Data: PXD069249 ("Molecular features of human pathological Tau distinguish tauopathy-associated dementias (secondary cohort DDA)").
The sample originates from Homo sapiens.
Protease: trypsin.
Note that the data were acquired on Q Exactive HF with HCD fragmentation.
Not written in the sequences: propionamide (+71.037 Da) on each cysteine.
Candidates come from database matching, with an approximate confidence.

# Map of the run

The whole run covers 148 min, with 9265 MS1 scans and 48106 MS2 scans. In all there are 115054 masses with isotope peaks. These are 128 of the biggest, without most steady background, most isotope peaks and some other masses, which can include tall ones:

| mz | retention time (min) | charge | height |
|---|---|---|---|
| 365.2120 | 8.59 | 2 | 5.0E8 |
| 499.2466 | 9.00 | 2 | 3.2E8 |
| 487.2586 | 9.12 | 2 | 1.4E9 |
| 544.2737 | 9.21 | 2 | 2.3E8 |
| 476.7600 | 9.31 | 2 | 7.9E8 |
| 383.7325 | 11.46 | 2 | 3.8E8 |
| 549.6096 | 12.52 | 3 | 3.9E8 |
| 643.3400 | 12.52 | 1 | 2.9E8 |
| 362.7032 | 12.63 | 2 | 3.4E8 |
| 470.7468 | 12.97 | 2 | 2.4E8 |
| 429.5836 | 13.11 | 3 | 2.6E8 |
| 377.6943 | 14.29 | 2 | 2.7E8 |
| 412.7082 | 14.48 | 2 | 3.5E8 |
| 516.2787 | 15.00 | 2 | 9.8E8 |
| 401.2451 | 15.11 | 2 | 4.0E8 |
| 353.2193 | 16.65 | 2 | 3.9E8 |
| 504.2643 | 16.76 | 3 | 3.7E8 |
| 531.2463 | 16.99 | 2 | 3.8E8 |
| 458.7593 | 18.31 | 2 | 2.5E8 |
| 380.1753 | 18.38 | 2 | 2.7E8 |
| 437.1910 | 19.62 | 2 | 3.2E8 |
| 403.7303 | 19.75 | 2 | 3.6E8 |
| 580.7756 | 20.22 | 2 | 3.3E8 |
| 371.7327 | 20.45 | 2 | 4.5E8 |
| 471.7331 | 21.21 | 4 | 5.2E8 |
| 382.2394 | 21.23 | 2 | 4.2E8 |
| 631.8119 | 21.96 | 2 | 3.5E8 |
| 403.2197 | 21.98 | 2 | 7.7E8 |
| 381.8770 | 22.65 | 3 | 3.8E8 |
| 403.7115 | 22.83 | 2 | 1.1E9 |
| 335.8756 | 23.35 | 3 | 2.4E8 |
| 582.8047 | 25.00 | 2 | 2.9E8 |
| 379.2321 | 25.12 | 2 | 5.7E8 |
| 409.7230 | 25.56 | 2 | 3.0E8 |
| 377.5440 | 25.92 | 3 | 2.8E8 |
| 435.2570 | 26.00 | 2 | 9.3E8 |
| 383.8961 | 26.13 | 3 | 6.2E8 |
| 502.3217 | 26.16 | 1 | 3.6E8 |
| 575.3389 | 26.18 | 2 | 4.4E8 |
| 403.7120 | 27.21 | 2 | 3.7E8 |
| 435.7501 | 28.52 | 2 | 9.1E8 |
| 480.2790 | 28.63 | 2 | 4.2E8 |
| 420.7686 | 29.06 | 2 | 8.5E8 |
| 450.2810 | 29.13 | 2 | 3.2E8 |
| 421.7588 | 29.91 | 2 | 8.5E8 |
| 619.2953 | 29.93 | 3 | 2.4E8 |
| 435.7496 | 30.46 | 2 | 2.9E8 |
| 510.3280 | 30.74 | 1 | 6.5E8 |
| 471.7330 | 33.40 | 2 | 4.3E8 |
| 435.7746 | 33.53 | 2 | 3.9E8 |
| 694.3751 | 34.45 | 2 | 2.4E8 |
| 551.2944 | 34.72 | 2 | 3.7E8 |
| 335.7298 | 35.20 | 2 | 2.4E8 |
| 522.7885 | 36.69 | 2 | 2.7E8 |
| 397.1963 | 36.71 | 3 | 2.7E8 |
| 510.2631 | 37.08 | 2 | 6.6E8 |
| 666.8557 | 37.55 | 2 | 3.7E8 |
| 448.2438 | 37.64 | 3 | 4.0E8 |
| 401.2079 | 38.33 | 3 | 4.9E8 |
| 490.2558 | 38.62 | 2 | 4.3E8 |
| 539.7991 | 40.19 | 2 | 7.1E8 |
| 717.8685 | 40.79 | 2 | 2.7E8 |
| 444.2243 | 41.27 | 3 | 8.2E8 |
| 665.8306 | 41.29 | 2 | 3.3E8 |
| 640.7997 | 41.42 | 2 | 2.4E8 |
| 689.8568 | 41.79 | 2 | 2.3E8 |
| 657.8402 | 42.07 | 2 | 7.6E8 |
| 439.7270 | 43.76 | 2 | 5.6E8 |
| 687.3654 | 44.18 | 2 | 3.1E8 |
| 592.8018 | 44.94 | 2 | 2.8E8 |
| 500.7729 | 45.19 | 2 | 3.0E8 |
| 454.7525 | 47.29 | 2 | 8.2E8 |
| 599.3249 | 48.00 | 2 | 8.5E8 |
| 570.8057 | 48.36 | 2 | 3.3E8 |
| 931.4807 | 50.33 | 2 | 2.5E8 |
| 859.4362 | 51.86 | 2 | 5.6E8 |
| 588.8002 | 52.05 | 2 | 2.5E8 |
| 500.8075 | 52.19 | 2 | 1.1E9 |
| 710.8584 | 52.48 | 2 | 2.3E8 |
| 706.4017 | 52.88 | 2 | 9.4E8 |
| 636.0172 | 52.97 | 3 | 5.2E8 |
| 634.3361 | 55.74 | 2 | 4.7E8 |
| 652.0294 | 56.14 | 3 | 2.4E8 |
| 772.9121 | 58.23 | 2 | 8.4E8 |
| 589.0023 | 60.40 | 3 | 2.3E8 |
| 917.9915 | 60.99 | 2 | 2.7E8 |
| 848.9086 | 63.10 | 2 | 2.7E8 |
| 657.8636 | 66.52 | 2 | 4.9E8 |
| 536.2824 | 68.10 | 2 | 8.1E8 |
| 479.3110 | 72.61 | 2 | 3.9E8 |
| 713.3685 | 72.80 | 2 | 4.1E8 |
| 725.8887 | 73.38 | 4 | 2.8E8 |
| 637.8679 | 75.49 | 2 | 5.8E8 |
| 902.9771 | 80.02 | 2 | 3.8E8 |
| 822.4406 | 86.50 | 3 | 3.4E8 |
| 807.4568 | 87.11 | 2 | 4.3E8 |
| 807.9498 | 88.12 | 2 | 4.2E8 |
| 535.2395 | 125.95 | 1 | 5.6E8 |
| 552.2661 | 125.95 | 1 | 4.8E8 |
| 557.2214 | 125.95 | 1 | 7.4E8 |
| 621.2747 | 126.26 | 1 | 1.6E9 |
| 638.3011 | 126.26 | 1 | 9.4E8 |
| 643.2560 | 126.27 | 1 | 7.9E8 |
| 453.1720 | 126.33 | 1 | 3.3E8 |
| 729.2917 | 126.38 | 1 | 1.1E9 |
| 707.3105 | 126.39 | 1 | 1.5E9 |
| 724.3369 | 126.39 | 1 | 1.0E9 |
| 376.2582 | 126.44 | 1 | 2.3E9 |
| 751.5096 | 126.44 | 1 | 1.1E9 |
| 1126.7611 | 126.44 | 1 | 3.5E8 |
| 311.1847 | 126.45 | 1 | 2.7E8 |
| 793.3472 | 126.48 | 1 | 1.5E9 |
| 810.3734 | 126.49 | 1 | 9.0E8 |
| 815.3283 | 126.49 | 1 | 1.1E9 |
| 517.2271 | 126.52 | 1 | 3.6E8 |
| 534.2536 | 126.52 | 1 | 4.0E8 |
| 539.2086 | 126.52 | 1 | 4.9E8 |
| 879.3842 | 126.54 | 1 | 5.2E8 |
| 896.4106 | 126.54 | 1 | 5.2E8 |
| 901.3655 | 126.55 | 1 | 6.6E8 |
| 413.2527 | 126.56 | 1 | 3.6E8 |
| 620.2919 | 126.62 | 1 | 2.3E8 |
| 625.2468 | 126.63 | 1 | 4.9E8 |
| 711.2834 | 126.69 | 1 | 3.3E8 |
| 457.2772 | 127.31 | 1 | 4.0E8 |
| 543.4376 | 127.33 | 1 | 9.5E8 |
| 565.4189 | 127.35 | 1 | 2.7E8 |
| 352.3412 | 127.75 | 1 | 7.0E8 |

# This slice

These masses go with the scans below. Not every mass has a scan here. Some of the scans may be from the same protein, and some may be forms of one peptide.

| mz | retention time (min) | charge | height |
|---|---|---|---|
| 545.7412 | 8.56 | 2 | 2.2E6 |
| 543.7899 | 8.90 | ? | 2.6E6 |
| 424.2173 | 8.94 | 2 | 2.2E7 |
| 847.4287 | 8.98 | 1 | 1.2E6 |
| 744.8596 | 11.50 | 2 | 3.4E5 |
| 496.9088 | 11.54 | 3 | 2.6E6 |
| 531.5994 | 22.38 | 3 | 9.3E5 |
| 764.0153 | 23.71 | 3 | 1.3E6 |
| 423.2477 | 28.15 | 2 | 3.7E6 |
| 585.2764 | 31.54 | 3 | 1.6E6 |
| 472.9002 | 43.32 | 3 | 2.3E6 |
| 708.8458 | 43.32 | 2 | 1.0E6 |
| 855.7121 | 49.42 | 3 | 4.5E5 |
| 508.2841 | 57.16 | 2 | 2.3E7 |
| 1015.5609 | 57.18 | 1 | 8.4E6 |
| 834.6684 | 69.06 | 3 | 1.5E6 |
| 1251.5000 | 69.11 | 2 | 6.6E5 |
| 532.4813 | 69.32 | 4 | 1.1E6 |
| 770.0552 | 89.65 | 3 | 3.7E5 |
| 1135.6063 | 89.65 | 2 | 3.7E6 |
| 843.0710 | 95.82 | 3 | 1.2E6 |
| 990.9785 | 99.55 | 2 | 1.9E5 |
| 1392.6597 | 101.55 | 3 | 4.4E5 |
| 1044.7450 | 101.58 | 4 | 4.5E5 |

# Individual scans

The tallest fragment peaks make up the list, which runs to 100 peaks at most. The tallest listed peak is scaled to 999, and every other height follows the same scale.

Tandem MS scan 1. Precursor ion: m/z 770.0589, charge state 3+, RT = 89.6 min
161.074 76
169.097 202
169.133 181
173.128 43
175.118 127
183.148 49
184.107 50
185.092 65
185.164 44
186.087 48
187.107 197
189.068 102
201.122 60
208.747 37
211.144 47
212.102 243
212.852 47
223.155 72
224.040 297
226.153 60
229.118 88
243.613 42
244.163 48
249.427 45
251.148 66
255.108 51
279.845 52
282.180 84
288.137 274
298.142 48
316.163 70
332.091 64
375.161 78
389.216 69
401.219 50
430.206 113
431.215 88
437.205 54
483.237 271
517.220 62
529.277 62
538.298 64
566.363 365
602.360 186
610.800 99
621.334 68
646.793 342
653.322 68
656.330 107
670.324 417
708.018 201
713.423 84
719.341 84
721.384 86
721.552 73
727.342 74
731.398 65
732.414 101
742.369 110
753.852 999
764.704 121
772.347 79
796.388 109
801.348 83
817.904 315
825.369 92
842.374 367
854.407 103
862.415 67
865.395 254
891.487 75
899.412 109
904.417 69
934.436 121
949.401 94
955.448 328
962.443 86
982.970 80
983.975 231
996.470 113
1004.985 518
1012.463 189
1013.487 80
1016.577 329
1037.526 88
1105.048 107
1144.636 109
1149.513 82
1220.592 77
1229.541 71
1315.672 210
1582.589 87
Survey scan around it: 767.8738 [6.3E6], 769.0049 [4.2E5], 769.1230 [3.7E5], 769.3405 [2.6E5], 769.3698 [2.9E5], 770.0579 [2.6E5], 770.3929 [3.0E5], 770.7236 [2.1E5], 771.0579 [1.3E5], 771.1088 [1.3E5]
Best hit: VSLPNYPAIPSDATLEVQSLR + a potassium ion in place of a proton (+37.956 Da) (site open) (prob. 40%)
Source protein: Aggrecan core protein (ACAN, P16112), if the peptide is right
Peaks accounted for:
175.12,y1
602.36,y5
731.40,y6
1016.58,y9
817.90,y15^2
1004.99,y18^2
670.32,y18^3
708.02,y19^3
1105.05,y20^2
187.11,b2
996.47,y18-NH3^2
169.10,b2-H2O
282.18,b3-H2O
656.33,b6-H2O

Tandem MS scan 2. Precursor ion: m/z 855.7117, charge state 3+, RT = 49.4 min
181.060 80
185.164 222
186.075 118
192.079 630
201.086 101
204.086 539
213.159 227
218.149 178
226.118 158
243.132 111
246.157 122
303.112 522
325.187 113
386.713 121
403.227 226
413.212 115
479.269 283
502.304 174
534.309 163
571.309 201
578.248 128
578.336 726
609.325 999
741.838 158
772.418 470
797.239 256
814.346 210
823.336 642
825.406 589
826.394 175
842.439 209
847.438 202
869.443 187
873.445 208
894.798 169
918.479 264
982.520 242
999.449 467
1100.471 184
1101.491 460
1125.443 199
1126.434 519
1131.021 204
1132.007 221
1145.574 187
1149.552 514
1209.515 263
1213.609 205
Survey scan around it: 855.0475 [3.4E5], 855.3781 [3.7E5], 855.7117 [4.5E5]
Best hit: CQPSGHWEEPQITCTDPTTYK isolated at M+2 (prob. 85%)
Source protein: Aggrecan core protein (ACAN, P16112)
Peaks accounted for:
609.33,y5
825.41,y7
999.45,y8
1131.02,y19^2
303.11,b2
1125.44,b9

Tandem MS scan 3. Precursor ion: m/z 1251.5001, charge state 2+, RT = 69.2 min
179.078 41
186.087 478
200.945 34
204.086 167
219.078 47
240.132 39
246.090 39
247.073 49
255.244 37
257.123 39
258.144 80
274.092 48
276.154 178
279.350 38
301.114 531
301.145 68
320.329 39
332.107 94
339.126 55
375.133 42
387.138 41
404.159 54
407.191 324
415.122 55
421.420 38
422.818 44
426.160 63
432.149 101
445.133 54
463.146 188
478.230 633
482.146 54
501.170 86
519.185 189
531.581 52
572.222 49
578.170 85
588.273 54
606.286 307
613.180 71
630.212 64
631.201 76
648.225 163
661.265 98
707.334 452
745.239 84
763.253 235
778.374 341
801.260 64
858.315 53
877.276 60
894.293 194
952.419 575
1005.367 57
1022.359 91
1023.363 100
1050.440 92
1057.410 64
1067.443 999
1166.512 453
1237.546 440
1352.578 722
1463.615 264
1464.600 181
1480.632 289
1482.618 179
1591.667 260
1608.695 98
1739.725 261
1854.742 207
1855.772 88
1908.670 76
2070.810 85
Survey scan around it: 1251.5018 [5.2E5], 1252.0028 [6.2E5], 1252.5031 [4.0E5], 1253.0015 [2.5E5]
Best hit: NADMSEDMQQDAVDCATQAMEK (prob. 99%)
Source protein: Dynein light chain 2, cytoplasmic (DYNLL2, Q96FJ2)
Peaks accounted for:
276.15,y2
407.19,y3
478.23,y4
606.29,y5
707.33,y6
778.37,y7
952.42,y8
1067.44,y9
1166.51,y10
1237.55,y11
1352.58,y12
1480.63,y13
1608.70,y14
1739.73,y15
1854.74,y16
2070.81,y18
186.09,b2
301.11,b3
432.15,b4
519.19,b5
648.23,b6
763.25,b7
894.29,b8
1022.36,b9
258.14,y2-H2O
588.27,y5-H2O
1463.62,y13-NH3
1591.67,y14-NH3
415.12,b4-NH3
501.17,b5-H2O
630.21,b6-H2O
631.20,b6-NH3
745.24,b7-H2O
877.28,b8-NH3
404.16,a4
219.08,MS internal
246.09,CA internal
247.07,DM internal
257.12,QQ internal
332.11,SED internal
375.13,DMQ internal
463.15,DMSE internal
1023.36,b9 M+1

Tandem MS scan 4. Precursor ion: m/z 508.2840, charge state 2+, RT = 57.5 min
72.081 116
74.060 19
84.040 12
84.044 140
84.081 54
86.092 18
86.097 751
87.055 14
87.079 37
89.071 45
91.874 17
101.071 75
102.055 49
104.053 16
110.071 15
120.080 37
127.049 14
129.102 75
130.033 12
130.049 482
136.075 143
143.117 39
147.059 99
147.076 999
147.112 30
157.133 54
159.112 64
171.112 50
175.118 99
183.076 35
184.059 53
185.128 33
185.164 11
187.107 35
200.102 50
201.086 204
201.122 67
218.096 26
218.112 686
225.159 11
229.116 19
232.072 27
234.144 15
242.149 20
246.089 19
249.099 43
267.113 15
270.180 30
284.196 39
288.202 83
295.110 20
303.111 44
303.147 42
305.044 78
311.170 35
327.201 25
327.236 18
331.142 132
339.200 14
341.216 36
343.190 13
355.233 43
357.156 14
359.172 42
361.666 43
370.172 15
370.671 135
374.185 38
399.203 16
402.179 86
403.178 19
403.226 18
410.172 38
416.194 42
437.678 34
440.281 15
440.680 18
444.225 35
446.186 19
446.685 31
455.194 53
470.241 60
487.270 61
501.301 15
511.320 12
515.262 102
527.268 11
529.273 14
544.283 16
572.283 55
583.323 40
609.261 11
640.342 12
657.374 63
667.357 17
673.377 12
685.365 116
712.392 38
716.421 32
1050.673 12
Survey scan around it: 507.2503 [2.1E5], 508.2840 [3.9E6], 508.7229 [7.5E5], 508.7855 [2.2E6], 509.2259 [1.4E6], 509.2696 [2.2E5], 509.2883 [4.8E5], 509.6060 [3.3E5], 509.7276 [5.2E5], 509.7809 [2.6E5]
Best hit: LACGVIGIAQ (prob. 98%)
Source protein: Superoxide dismutase [Cu-Zn] (SOD1, P00441)
Peaks accounted for:
147.08,y1
218.11,y2
501.30,y5
185.13,b2
359.17,b3
416.19,b4
515.26,b5
685.37,b7
130.05,y1-NH3
200.10,y2-H2O
201.09,y2-NH3
667.36,b7-H2O
157.13,a2
487.27,a5
657.37,a7
143.12,IG-CO internal
171.11,IG internal
218.10,AC-CO internal
232.07,CG internal
242.15,GIA internal
246.09,AC internal
270.18,GVI internal
284.20,IGI internal
303.11,ACG internal
327.20,GVIG internal
331.14,CGV internal
355.23,IGIA internal
402.18,ACGV internal
444.23,CGVI internal
72.08,imm V
84.04,imm Q-NH3
86.10,imm L/I
101.07,imm Q

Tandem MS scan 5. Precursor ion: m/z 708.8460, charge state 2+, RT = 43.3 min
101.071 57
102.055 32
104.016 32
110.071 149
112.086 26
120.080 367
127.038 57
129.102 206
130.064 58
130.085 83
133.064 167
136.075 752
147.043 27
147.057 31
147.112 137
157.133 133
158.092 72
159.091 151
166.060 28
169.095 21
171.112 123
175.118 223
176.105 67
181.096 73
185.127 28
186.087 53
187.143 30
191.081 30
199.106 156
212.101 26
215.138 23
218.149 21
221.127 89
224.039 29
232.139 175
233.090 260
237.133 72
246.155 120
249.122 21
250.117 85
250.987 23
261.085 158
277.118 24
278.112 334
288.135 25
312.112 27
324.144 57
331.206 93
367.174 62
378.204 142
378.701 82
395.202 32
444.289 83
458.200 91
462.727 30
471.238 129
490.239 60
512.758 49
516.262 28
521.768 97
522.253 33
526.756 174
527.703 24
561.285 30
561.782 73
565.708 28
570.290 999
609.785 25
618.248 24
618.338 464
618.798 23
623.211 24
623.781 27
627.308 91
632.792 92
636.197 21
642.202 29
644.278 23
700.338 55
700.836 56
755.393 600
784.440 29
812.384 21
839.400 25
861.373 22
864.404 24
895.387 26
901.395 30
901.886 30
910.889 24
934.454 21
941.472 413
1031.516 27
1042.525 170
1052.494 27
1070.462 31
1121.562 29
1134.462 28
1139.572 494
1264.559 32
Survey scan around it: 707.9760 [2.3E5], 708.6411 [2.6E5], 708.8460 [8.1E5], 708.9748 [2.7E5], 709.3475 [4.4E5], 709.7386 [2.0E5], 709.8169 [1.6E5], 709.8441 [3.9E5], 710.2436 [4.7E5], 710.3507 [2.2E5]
Best hit: YNPTWHCIVGR (prob. 99%)
Source protein: Dynein light chain 2, cytoplasmic (DYNLL2, Q96FJ2) (or a close relative)
Peaks accounted for:
175.12,y1
232.14,y2
331.21,y3
444.29,y4
618.34,y5
755.39,y6
378.20,y6^2
941.47,y7
471.24,y7^2
1042.53,y8
521.77,y8^2
1139.57,y9
570.29,y9^2
627.31,y10^2
278.11,b2
158.09,y1-NH3
462.73,y7-NH3^2
512.76,y8-H2O^2
1121.56,y9-H2O
561.29,y9-H2O^2
561.78,y9-NH3^2
618.80,y10-NH3^2
261.09,b2-NH3
458.20,b4-H2O
644.28,b5-H2O
250.12,a2
700.34,prec-NH3^2
171.11,PT-CO internal
181.10,PT-H2O internal
199.11,PT internal
212.10,NP internal
288.14,TW internal
312.11,HC internal
324.14,WH internal
110.07,imm H
112.09,imm R-NH3
136.08,imm Y
159.09,imm W
700.84,prec-NH3^2 M+1

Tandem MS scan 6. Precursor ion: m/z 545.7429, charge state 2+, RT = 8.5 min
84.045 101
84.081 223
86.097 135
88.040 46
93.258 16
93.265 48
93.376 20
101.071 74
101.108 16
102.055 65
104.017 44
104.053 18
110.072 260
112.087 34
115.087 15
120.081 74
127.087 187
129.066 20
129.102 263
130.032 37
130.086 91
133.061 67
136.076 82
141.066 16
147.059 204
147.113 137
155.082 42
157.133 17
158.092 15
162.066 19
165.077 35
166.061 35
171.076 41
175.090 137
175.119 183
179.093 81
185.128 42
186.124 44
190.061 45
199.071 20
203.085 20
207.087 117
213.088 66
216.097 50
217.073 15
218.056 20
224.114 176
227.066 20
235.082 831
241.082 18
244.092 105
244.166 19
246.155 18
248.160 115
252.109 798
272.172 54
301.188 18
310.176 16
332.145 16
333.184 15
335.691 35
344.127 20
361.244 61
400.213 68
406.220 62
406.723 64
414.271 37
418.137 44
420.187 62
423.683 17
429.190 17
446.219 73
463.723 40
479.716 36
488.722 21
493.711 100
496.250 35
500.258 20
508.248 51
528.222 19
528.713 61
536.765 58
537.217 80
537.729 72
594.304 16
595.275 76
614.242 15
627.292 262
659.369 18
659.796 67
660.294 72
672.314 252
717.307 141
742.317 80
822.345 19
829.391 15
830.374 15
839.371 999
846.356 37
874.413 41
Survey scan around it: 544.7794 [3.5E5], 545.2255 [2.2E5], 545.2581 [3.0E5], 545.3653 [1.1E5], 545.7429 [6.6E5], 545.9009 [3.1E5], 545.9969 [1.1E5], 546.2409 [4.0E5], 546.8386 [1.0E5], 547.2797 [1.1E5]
Best hit: NHPDMYSAR (prob. 99%)
Source protein: Isoform 3 of Neurofascin (NFASC, O94856-3) (or a close relative)
Peaks accounted for:
175.12,y1
246.16,y2
333.18,y3
496.25,y4
627.29,y5
742.32,y6
839.37,y7
420.19,y7^2
488.72,y8^2
252.11,b2
158.09,y1-NH3
822.35,y7-NH3
479.72,y8-H2O^2
235.08,b2-NH3
224.11,a2
213.09,PD internal
344.13,PDM internal
88.04,imm D
104.05,imm M
110.07,imm H
112.09,imm R-NH3
136.08,imm Y

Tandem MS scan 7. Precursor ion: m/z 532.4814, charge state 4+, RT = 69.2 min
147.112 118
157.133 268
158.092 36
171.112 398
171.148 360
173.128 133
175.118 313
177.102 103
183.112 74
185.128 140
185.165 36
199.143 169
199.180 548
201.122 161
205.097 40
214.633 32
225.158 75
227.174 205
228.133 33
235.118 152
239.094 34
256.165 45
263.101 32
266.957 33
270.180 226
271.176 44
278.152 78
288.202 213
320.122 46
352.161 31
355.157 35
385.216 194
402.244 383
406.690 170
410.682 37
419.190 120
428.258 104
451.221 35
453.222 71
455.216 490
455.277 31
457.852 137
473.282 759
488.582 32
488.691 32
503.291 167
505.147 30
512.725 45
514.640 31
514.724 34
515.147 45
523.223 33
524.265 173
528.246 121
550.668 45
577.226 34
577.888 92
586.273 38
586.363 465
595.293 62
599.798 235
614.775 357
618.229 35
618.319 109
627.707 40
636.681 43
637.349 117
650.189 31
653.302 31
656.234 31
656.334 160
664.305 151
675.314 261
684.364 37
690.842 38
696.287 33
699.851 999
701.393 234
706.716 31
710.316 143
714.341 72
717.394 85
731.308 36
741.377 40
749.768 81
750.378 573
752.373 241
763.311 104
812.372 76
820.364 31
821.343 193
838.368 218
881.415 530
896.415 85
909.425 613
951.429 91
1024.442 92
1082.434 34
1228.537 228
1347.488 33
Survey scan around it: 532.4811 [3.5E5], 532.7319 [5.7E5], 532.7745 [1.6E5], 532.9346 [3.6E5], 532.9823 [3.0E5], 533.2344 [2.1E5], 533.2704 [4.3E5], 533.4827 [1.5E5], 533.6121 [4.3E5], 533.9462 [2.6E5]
Best hit: no reliable match

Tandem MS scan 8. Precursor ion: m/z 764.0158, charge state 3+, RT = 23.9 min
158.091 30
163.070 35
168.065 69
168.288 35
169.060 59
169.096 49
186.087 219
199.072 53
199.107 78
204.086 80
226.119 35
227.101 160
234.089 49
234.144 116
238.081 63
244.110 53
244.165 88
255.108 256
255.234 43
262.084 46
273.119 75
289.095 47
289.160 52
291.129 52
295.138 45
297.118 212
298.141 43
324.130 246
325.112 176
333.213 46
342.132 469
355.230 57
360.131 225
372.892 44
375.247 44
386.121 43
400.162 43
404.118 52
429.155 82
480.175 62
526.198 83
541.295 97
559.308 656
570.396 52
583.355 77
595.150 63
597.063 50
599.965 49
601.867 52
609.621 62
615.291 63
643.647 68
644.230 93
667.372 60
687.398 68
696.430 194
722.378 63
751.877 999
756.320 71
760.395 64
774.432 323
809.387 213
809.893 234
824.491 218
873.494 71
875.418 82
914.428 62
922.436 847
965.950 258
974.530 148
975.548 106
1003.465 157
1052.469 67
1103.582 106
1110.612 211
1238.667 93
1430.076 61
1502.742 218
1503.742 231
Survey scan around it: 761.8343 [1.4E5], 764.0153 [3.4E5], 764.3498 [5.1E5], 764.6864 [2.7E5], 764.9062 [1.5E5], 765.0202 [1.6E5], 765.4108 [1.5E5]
Best hit: ANCSPEDPCQETVSKPEVSK (prob. 99%)
Source protein: Proline-rich transmembrane protein 2 (PRRT2, Q7Z6L0)
Peaks accounted for:
234.14,y2
333.21,y3
559.31,y5
687.40,y6
774.43,y7
873.49,y8
1103.58,y10
1502.74,y13
751.88,y13^2
809.39,y14^2
922.44,y16^2
965.95,y17^2
186.09,b2
360.13,b3
541.30,y5-H2O
169.06,b2-NH3
429.16,b4-H2O
526.20,b5-H2O
158.09,a2
199.11,PE-CO internal
227.10,PE internal
234.09,CS-CO internal
262.08,CS internal
289.10,NC internal
400.16,PCQ internal
809.89,y14^2 M+1
1503.74,y13 M+1

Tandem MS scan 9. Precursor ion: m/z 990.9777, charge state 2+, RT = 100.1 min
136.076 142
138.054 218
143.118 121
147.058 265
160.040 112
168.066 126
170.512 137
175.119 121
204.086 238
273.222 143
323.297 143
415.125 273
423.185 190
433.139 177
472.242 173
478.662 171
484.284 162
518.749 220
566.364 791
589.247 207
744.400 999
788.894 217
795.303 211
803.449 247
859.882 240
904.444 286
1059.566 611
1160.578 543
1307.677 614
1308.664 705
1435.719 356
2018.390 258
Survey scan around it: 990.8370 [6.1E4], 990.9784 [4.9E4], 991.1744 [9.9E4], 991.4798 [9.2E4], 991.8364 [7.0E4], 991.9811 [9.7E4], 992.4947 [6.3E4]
Best hit: EECLQFTANALALAMER (prob. 90%)
Source protein: Proteasome subunit beta type-6 (PSMB6, P28072)
Peaks accounted for:
175.12,y1
803.45,y7
1059.57,y10
1307.68,y12
1435.72,y13
433.14,b3
415.13,b3-H2O

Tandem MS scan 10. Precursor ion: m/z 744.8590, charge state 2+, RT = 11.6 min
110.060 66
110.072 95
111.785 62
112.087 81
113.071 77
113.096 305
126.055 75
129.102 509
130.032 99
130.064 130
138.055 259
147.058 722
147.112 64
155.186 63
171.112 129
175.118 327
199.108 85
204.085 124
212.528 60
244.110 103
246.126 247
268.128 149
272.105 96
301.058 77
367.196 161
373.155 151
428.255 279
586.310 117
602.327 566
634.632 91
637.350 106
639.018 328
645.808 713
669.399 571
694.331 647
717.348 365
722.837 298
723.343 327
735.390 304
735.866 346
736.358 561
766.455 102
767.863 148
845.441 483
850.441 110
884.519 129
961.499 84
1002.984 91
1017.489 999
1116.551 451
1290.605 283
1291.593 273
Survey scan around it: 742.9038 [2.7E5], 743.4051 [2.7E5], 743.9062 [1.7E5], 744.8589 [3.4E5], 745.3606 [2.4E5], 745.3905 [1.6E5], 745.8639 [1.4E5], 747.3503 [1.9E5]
Best hit: TPCVGDKDSSPGVR (prob. 99%)
Source protein: Aggrecan core protein (ACAN, P16112)
Peaks accounted for:
175.12,y1
428.26,y4
602.33,y6
717.35,y7
845.44,y8
1017.49,y10
1116.55,y11
1290.61,y12
645.81,y12^2
694.33,y13^2
199.11,b2
373.16,b3
171.11,a2
735.87,prec-H2O^2
736.36,prec-NH3^2
244.11,PC-CO internal
272.11,PC internal
112.09,imm R-NH3

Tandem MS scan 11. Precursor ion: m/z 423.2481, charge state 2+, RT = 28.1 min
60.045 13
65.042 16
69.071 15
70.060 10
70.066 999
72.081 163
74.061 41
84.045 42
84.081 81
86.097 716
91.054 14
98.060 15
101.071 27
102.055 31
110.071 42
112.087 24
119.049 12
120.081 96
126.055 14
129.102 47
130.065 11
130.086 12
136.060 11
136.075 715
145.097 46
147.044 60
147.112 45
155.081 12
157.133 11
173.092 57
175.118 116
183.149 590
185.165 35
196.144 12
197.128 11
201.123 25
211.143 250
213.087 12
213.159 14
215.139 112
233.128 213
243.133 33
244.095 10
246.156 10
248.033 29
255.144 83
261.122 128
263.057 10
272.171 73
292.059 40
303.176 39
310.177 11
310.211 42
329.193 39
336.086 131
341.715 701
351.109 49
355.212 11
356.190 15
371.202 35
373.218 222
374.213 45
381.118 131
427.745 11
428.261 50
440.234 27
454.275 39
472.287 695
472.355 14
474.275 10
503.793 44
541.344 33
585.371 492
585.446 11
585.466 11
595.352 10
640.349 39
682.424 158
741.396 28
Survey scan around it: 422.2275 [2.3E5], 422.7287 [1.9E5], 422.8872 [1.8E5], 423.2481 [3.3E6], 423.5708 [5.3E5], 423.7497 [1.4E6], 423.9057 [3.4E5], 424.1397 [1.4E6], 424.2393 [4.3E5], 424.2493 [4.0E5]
Best hit: YPIVTPR (prob. 99%)
Source protein: Aggrecan core protein (ACAN, P16112)
Peaks accounted for:
175.12,y1
272.17,y2
373.22,y3
472.29,y4
585.37,y5
682.42,y6
341.72,y6^2
261.12,b2
255.14,y2-NH3
454.28,y4-H2O
233.13,a2
183.15,PI-CO internal
185.17,IV-CO internal
201.12,VT internal
211.14,PI internal
213.16,IV internal
310.21,PIV internal
70.07,imm P
72.08,imm V
74.06,imm T
86.10,imm L/I
112.09,imm R-NH3
136.08,imm Y

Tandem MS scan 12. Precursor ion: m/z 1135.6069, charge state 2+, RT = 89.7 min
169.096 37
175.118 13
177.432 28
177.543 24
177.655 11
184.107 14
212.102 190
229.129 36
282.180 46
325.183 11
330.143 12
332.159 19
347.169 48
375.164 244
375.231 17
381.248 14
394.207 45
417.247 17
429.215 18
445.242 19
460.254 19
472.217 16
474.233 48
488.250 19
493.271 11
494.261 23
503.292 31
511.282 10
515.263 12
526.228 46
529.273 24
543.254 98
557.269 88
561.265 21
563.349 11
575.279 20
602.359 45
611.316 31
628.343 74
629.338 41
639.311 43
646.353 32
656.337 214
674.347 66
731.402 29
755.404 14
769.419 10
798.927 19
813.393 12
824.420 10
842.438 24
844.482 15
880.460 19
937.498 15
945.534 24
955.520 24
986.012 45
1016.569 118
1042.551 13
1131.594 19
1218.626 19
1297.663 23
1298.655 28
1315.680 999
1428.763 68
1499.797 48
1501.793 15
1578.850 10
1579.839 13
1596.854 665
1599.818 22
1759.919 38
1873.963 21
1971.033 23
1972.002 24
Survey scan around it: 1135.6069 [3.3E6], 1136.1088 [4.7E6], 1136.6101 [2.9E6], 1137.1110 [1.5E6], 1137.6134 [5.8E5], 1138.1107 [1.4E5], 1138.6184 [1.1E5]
Best hit: VSLPNYPAIPSDATLEVQSLR (prob. 99%)
Source protein: Aggrecan core protein (ACAN, P16112)
Peaks accounted for:
175.12,y1
375.23,y3
503.29,y4
602.36,y5
731.40,y6
844.48,y7
945.53,y8
1016.57,y9
1131.59,y10
1218.63,y11
1315.68,y12
1428.76,y13
1499.80,y14
1596.85,y15
798.93,y15^2
1759.92,y16
880.46,y16^2
1873.96,y17
986.01,y18^2
1042.55,y19^2
511.28,b5
674.35,b6
842.44,b8
955.52,b9
1297.66,y12-H2O
1298.66,y12-NH3
1578.85,y15-H2O
1579.84,y15-NH3
169.10,b2-H2O
282.18,b3-H2O
493.27,b5-H2O
494.26,b5-NH3
656.34,b6-H2O
824.42,b8-H2O
646.35,a6
184.11,PN-CO internal
212.10,PN internal
325.18,LPN internal
332.16,YPA internal
375.16,PNY internal
445.24,YPAI internal
472.22,PNYP internal
488.25,LPNY internal
543.25,PNYPA internal

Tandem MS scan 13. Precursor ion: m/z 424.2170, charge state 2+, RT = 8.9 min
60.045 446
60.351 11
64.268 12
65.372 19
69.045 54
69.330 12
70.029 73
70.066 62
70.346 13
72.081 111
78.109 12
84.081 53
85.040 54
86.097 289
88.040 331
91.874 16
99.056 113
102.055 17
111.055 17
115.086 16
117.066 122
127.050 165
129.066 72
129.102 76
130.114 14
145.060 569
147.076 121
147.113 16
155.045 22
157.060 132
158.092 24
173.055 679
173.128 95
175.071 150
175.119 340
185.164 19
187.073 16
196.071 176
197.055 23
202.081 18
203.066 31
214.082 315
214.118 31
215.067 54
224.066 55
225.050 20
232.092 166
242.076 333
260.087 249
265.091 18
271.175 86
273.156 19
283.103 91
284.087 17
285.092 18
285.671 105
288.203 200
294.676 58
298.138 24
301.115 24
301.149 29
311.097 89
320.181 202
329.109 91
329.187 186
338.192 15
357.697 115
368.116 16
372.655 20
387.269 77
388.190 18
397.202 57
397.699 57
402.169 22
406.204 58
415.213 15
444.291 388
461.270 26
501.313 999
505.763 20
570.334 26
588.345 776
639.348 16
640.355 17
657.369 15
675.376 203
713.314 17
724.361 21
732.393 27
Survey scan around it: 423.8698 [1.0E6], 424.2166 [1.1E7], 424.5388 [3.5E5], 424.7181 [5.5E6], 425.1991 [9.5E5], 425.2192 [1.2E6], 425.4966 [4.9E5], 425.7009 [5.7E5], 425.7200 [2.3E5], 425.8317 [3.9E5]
Best hit: DGSSGGVIR (prob. 99%)
Source protein: Proteasome subunit beta type-6 (PSMB6, P28072)
Peaks accounted for:
175.12,y1
288.20,y2
387.27,y3
444.29,y4
501.31,y5
588.35,y6
294.68,y6^2
675.38,y7
338.19,y7^2
732.39,y8
173.06,b2
260.09,b3
158.09,y1-NH3
271.18,y2-NH3
570.33,y6-H2O
285.67,y6-H2O^2
657.37,y7-H2O
329.19,y7-H2O^2
357.70,y8-H2O^2
155.05,b2-H2O
242.08,b3-H2O
329.11,b4-H2O
88.04,a1
145.06,a2
232.09,a3
415.21,prec-H2O^2
147.08,SS-CO internal
157.06,SS-H2O internal
175.07,SS internal
202.08,SGG internal
214.12,GGV internal
301.15,SGGV internal
60.05,imm S
72.08,imm V
86.10,imm L/I

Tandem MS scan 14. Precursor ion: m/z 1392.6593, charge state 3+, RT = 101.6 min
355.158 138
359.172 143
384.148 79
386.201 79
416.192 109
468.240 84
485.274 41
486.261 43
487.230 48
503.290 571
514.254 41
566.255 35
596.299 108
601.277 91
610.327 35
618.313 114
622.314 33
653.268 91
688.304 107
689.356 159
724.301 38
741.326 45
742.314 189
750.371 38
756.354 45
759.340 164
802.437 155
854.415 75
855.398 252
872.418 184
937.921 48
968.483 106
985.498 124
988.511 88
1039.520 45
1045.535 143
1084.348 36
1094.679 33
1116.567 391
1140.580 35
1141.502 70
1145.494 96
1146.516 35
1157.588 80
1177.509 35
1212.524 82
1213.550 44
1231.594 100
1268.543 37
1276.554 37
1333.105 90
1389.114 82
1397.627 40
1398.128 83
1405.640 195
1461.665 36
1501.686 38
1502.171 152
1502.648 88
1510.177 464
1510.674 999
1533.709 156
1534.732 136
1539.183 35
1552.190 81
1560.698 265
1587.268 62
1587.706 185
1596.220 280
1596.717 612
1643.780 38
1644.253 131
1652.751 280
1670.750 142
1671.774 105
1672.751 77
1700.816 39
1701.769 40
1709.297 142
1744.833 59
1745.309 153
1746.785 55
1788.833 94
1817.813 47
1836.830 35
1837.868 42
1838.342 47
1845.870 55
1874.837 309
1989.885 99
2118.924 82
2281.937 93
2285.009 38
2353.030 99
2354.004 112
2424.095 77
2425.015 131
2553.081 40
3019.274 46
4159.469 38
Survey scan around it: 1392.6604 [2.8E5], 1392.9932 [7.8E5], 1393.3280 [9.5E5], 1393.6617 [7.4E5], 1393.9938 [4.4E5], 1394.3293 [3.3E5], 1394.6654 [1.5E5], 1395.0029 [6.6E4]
Best hit: ACLQNSAIIATPEQLQAAYEDGFHQCDAGWLADQTVR (prob. 99%)
Source protein: Aggrecan core protein (ACAN, P16112)
Peaks accounted for:
503.29,y4
618.31,y5
689.36,y6
802.44,y7
988.51,y8
1045.54,y9
1116.57,y10
1231.59,y11
1405.64,y12
1533.71,y13
1670.75,y14
1817.81,y15
1874.84,y16
937.92,y16^2
1989.89,y17
2118.92,y18
2281.94,y19
1141.50,y19^2
2353.03,y20
2424.10,y21
1212.52,y21^2
1276.55,y22^2
1333.11,y23^2
1461.67,y25^2
1510.18,y26^2
1560.70,y27^2
1596.22,y28^2
1652.75,y29^2
1709.30,y30^2
1744.83,y31^2
359.17,b3
487.23,b4
601.28,b5
688.30,b6
759.34,b7
872.42,b8
985.50,b9
1157.59,b11
485.27,y4-H2O
486.26,y4-NH3
1501.69,y26-NH3^2
1552.19,y27-NH3^2
1587.71,y28-NH3^2
1643.78,y29-H2O^2
1644.25,y29-NH3^2
1700.82,y30-NH3^2
1836.83,y33-NH3^2
741.33,b7-H2O
742.31,b7-NH3
854.42,b8-H2O
855.40,b8-NH3
968.48,b9-NH3
1039.52,b10-NH3
1140.58,b11-NH3
355.16,PEQ internal
386.20,NSAI internal
416.19,CLQ internal
468.24,PEQL internal
596.30,PEQLQ internal
1510.67,y26^2 M+1
1596.72,y28^2 M+1

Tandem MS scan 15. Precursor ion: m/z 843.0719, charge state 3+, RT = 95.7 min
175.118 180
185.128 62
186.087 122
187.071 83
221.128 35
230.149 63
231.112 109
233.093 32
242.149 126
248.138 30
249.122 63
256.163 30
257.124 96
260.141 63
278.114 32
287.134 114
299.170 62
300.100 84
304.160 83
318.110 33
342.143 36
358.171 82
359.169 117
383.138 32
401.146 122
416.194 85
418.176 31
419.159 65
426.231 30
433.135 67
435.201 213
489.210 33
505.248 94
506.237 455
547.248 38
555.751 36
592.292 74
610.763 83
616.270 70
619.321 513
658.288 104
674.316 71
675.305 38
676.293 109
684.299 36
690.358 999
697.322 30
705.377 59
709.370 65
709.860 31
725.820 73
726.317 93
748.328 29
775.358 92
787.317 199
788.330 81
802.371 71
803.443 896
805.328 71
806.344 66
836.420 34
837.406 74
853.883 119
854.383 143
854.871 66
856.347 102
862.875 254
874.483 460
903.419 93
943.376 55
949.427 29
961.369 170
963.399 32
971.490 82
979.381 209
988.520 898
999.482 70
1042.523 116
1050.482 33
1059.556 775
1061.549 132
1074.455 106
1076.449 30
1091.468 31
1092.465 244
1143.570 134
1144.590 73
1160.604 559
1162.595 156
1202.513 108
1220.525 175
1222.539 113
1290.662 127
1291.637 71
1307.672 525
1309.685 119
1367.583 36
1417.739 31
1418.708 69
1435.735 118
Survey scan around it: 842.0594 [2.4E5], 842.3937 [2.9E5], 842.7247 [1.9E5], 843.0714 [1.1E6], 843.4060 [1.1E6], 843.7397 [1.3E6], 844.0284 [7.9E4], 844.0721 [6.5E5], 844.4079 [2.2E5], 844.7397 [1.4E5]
Relative to scan 9, this peptide measures about 546.25 Da heavier. The peaks in common include that scan's y1, y7, y10, y12 and y13. Moved by the same mass: scan 9's b3 to 979.38 (b8 here).
Best hit: EGMTKEECLQFTANALALAMER (prob. 99%)
Source protein: Proteasome subunit beta type-6 (PSMB6, P28072)
Peaks accounted for:
175.12,y1
304.16,y2
435.20,y3
506.24,y4
619.32,y5
690.36,y6
803.44,y7
874.48,y8
988.52,y9
1059.56,y10
1160.60,y11
1307.67,y12
1435.74,y13
187.07,b2
318.11,b3
419.16,b4
547.25,b5
676.29,b6
805.33,b7
979.38,b8
1092.47,b9
1220.53,b10
610.76,b10^2
1367.58,b11
684.30,b11^2
862.88,b15^2
287.13,y2-NH3
418.18,y3-NH3
489.21,y4-NH3
971.49,y9-NH3
1042.52,y10-NH3
1143.57,y11-NH3
1418.71,y13-NH3
709.37,y13-H2O^2
709.86,y13-NH3^2
300.10,b3-H2O
401.15,b4-H2O
658.29,b6-H2O
961.37,b8-H2O
1074.46,b9-H2O
1202.51,b10-H2O
725.82,b12-H2O^2
853.88,b15-H2O^2
185.13,AL internal
186.09,AN internal
221.13,FT-CO internal
230.15,TK internal
231.11,FT-H2O internal
233.09,MT internal
242.15,LQ internal
249.12,FT internal
256.16,ALA internal
257.12,ANA internal
299.17,NAL internal
358.17,TANA internal
416.19,CLQ internal
433.14,EEC internal
726.32,b12-H2O^2 M+1
854.38,b15-H2O^2 M+1

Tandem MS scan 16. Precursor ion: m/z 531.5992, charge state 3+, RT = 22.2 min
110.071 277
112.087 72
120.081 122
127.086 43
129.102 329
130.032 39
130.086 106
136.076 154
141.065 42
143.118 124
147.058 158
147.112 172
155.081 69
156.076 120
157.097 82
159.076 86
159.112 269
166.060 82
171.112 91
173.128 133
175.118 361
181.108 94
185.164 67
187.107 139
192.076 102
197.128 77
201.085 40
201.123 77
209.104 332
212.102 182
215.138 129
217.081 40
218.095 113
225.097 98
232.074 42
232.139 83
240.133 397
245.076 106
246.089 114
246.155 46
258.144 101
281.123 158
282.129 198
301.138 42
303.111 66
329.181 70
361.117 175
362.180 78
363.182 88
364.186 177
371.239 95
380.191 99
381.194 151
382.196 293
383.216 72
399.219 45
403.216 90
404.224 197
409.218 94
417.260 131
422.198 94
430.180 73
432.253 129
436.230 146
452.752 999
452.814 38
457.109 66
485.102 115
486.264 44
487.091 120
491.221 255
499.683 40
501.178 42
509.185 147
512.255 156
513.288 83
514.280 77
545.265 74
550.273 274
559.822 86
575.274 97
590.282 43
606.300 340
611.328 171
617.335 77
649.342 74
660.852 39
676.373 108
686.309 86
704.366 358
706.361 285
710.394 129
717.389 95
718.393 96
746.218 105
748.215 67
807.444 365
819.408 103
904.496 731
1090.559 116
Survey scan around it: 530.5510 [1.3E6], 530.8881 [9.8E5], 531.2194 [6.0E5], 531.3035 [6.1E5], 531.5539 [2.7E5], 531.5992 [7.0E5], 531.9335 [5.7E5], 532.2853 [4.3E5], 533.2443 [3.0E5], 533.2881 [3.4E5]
Best hit: GTVACGEPPVVEHAR (prob. 99%)
Source protein: Aggrecan core protein (ACAN, P16112)
Peaks accounted for:
175.12,y1
246.16,y2
383.22,y3
512.26,y4
611.33,y5
710.39,y6
807.44,y7
404.22,y7^2
904.50,y8
452.75,y8^2
1090.56,y10
159.08,b2
258.14,b3
329.18,b4
141.07,b2-H2O
240.13,b3-H2O
303.11,ACG internal
361.12,CGE internal
110.07,imm H
112.09,imm R-NH3

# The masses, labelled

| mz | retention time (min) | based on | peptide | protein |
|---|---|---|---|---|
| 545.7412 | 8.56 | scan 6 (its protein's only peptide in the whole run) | NHPDMYSAR | NFASC (or a close relative) (rests on one peptide) |
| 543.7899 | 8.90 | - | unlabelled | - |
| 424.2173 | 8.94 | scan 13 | DGSSGGVIR | PSMB6 |
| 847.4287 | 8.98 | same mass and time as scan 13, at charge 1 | DGSSGGVIR | PSMB6 |
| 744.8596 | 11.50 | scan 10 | TPCVGDKDSSPGVR | ACAN |
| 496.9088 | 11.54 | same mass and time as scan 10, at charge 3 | TPCVGDKDSSPGVR | ACAN |
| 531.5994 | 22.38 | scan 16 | GTVACGEPPVVEHAR | ACAN |
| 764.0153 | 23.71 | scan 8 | ANCSPEDPCQETVSKPEVSK | PRRT2 |
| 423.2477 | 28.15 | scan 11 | YPIVTPR | ACAN |
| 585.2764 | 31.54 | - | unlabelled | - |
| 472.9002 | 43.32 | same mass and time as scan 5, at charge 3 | YNPTWHCIVGR | DYNLL2 (or a close relative) |
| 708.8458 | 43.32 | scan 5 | YNPTWHCIVGR | DYNLL2 (or a close relative) |
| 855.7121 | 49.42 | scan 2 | CQPSGHWEEPQITCTDPTTYK isolated at M+2 | ACAN |
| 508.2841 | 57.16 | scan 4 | LACGVIGIAQ | SOD1 |
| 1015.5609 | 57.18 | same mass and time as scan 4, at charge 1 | LACGVIGIAQ | SOD1 |
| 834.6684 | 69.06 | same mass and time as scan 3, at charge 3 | NADMSEDMQQDAVDCATQAMEK | DYNLL2 |
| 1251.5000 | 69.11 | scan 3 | NADMSEDMQQDAVDCATQAMEK | DYNLL2 |
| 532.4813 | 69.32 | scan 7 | unlabelled | - |
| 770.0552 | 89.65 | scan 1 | VSLPNYPAIPSDATLEVQSLR + a potassium ion in place of a proton (+37.956 Da) (site open) (only a guess) | ACAN, if the peptide is right |
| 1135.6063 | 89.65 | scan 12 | VSLPNYPAIPSDATLEVQSLR | ACAN |
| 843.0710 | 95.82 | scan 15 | EGMTKEECLQFTANALALAMER | PSMB6 |
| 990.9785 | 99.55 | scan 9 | EECLQFTANALALAMER | PSMB6 |
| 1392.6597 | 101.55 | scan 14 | ACLQNSAIIATPEQLQAAYEDGFHQCDAGWLADQTVR | ACAN |
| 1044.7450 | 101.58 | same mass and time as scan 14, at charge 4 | ACLQNSAIIATPEQLQAAYEDGFHQCDAGWLADQTVR | ACAN |

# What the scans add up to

- Scans 2, 10, 11, 12, 14 and 16: 6 peptides of Aggrecan core protein (ACAN, P16112). These scans cover residues 104-124, 174-210, 543-556, 634-640, 2443-2457 and 2490-2510 of its 2530 residues. Scan 1 may belong here too.
- Scans 3 and 5: 2 peptides of Dynein light chain 2, cytoplasmic (DYNLL2, Q96FJ2). These scans cover residues 10-31 and 50-60 of its 89 residues. 1 of the peptides could also come from a close relative.
- Scans 9, 13 and 15: 3 peptides of Proteasome subunit beta type-6 (PSMB6, P28072). These scans cover residues 179-209 of its 239 residues.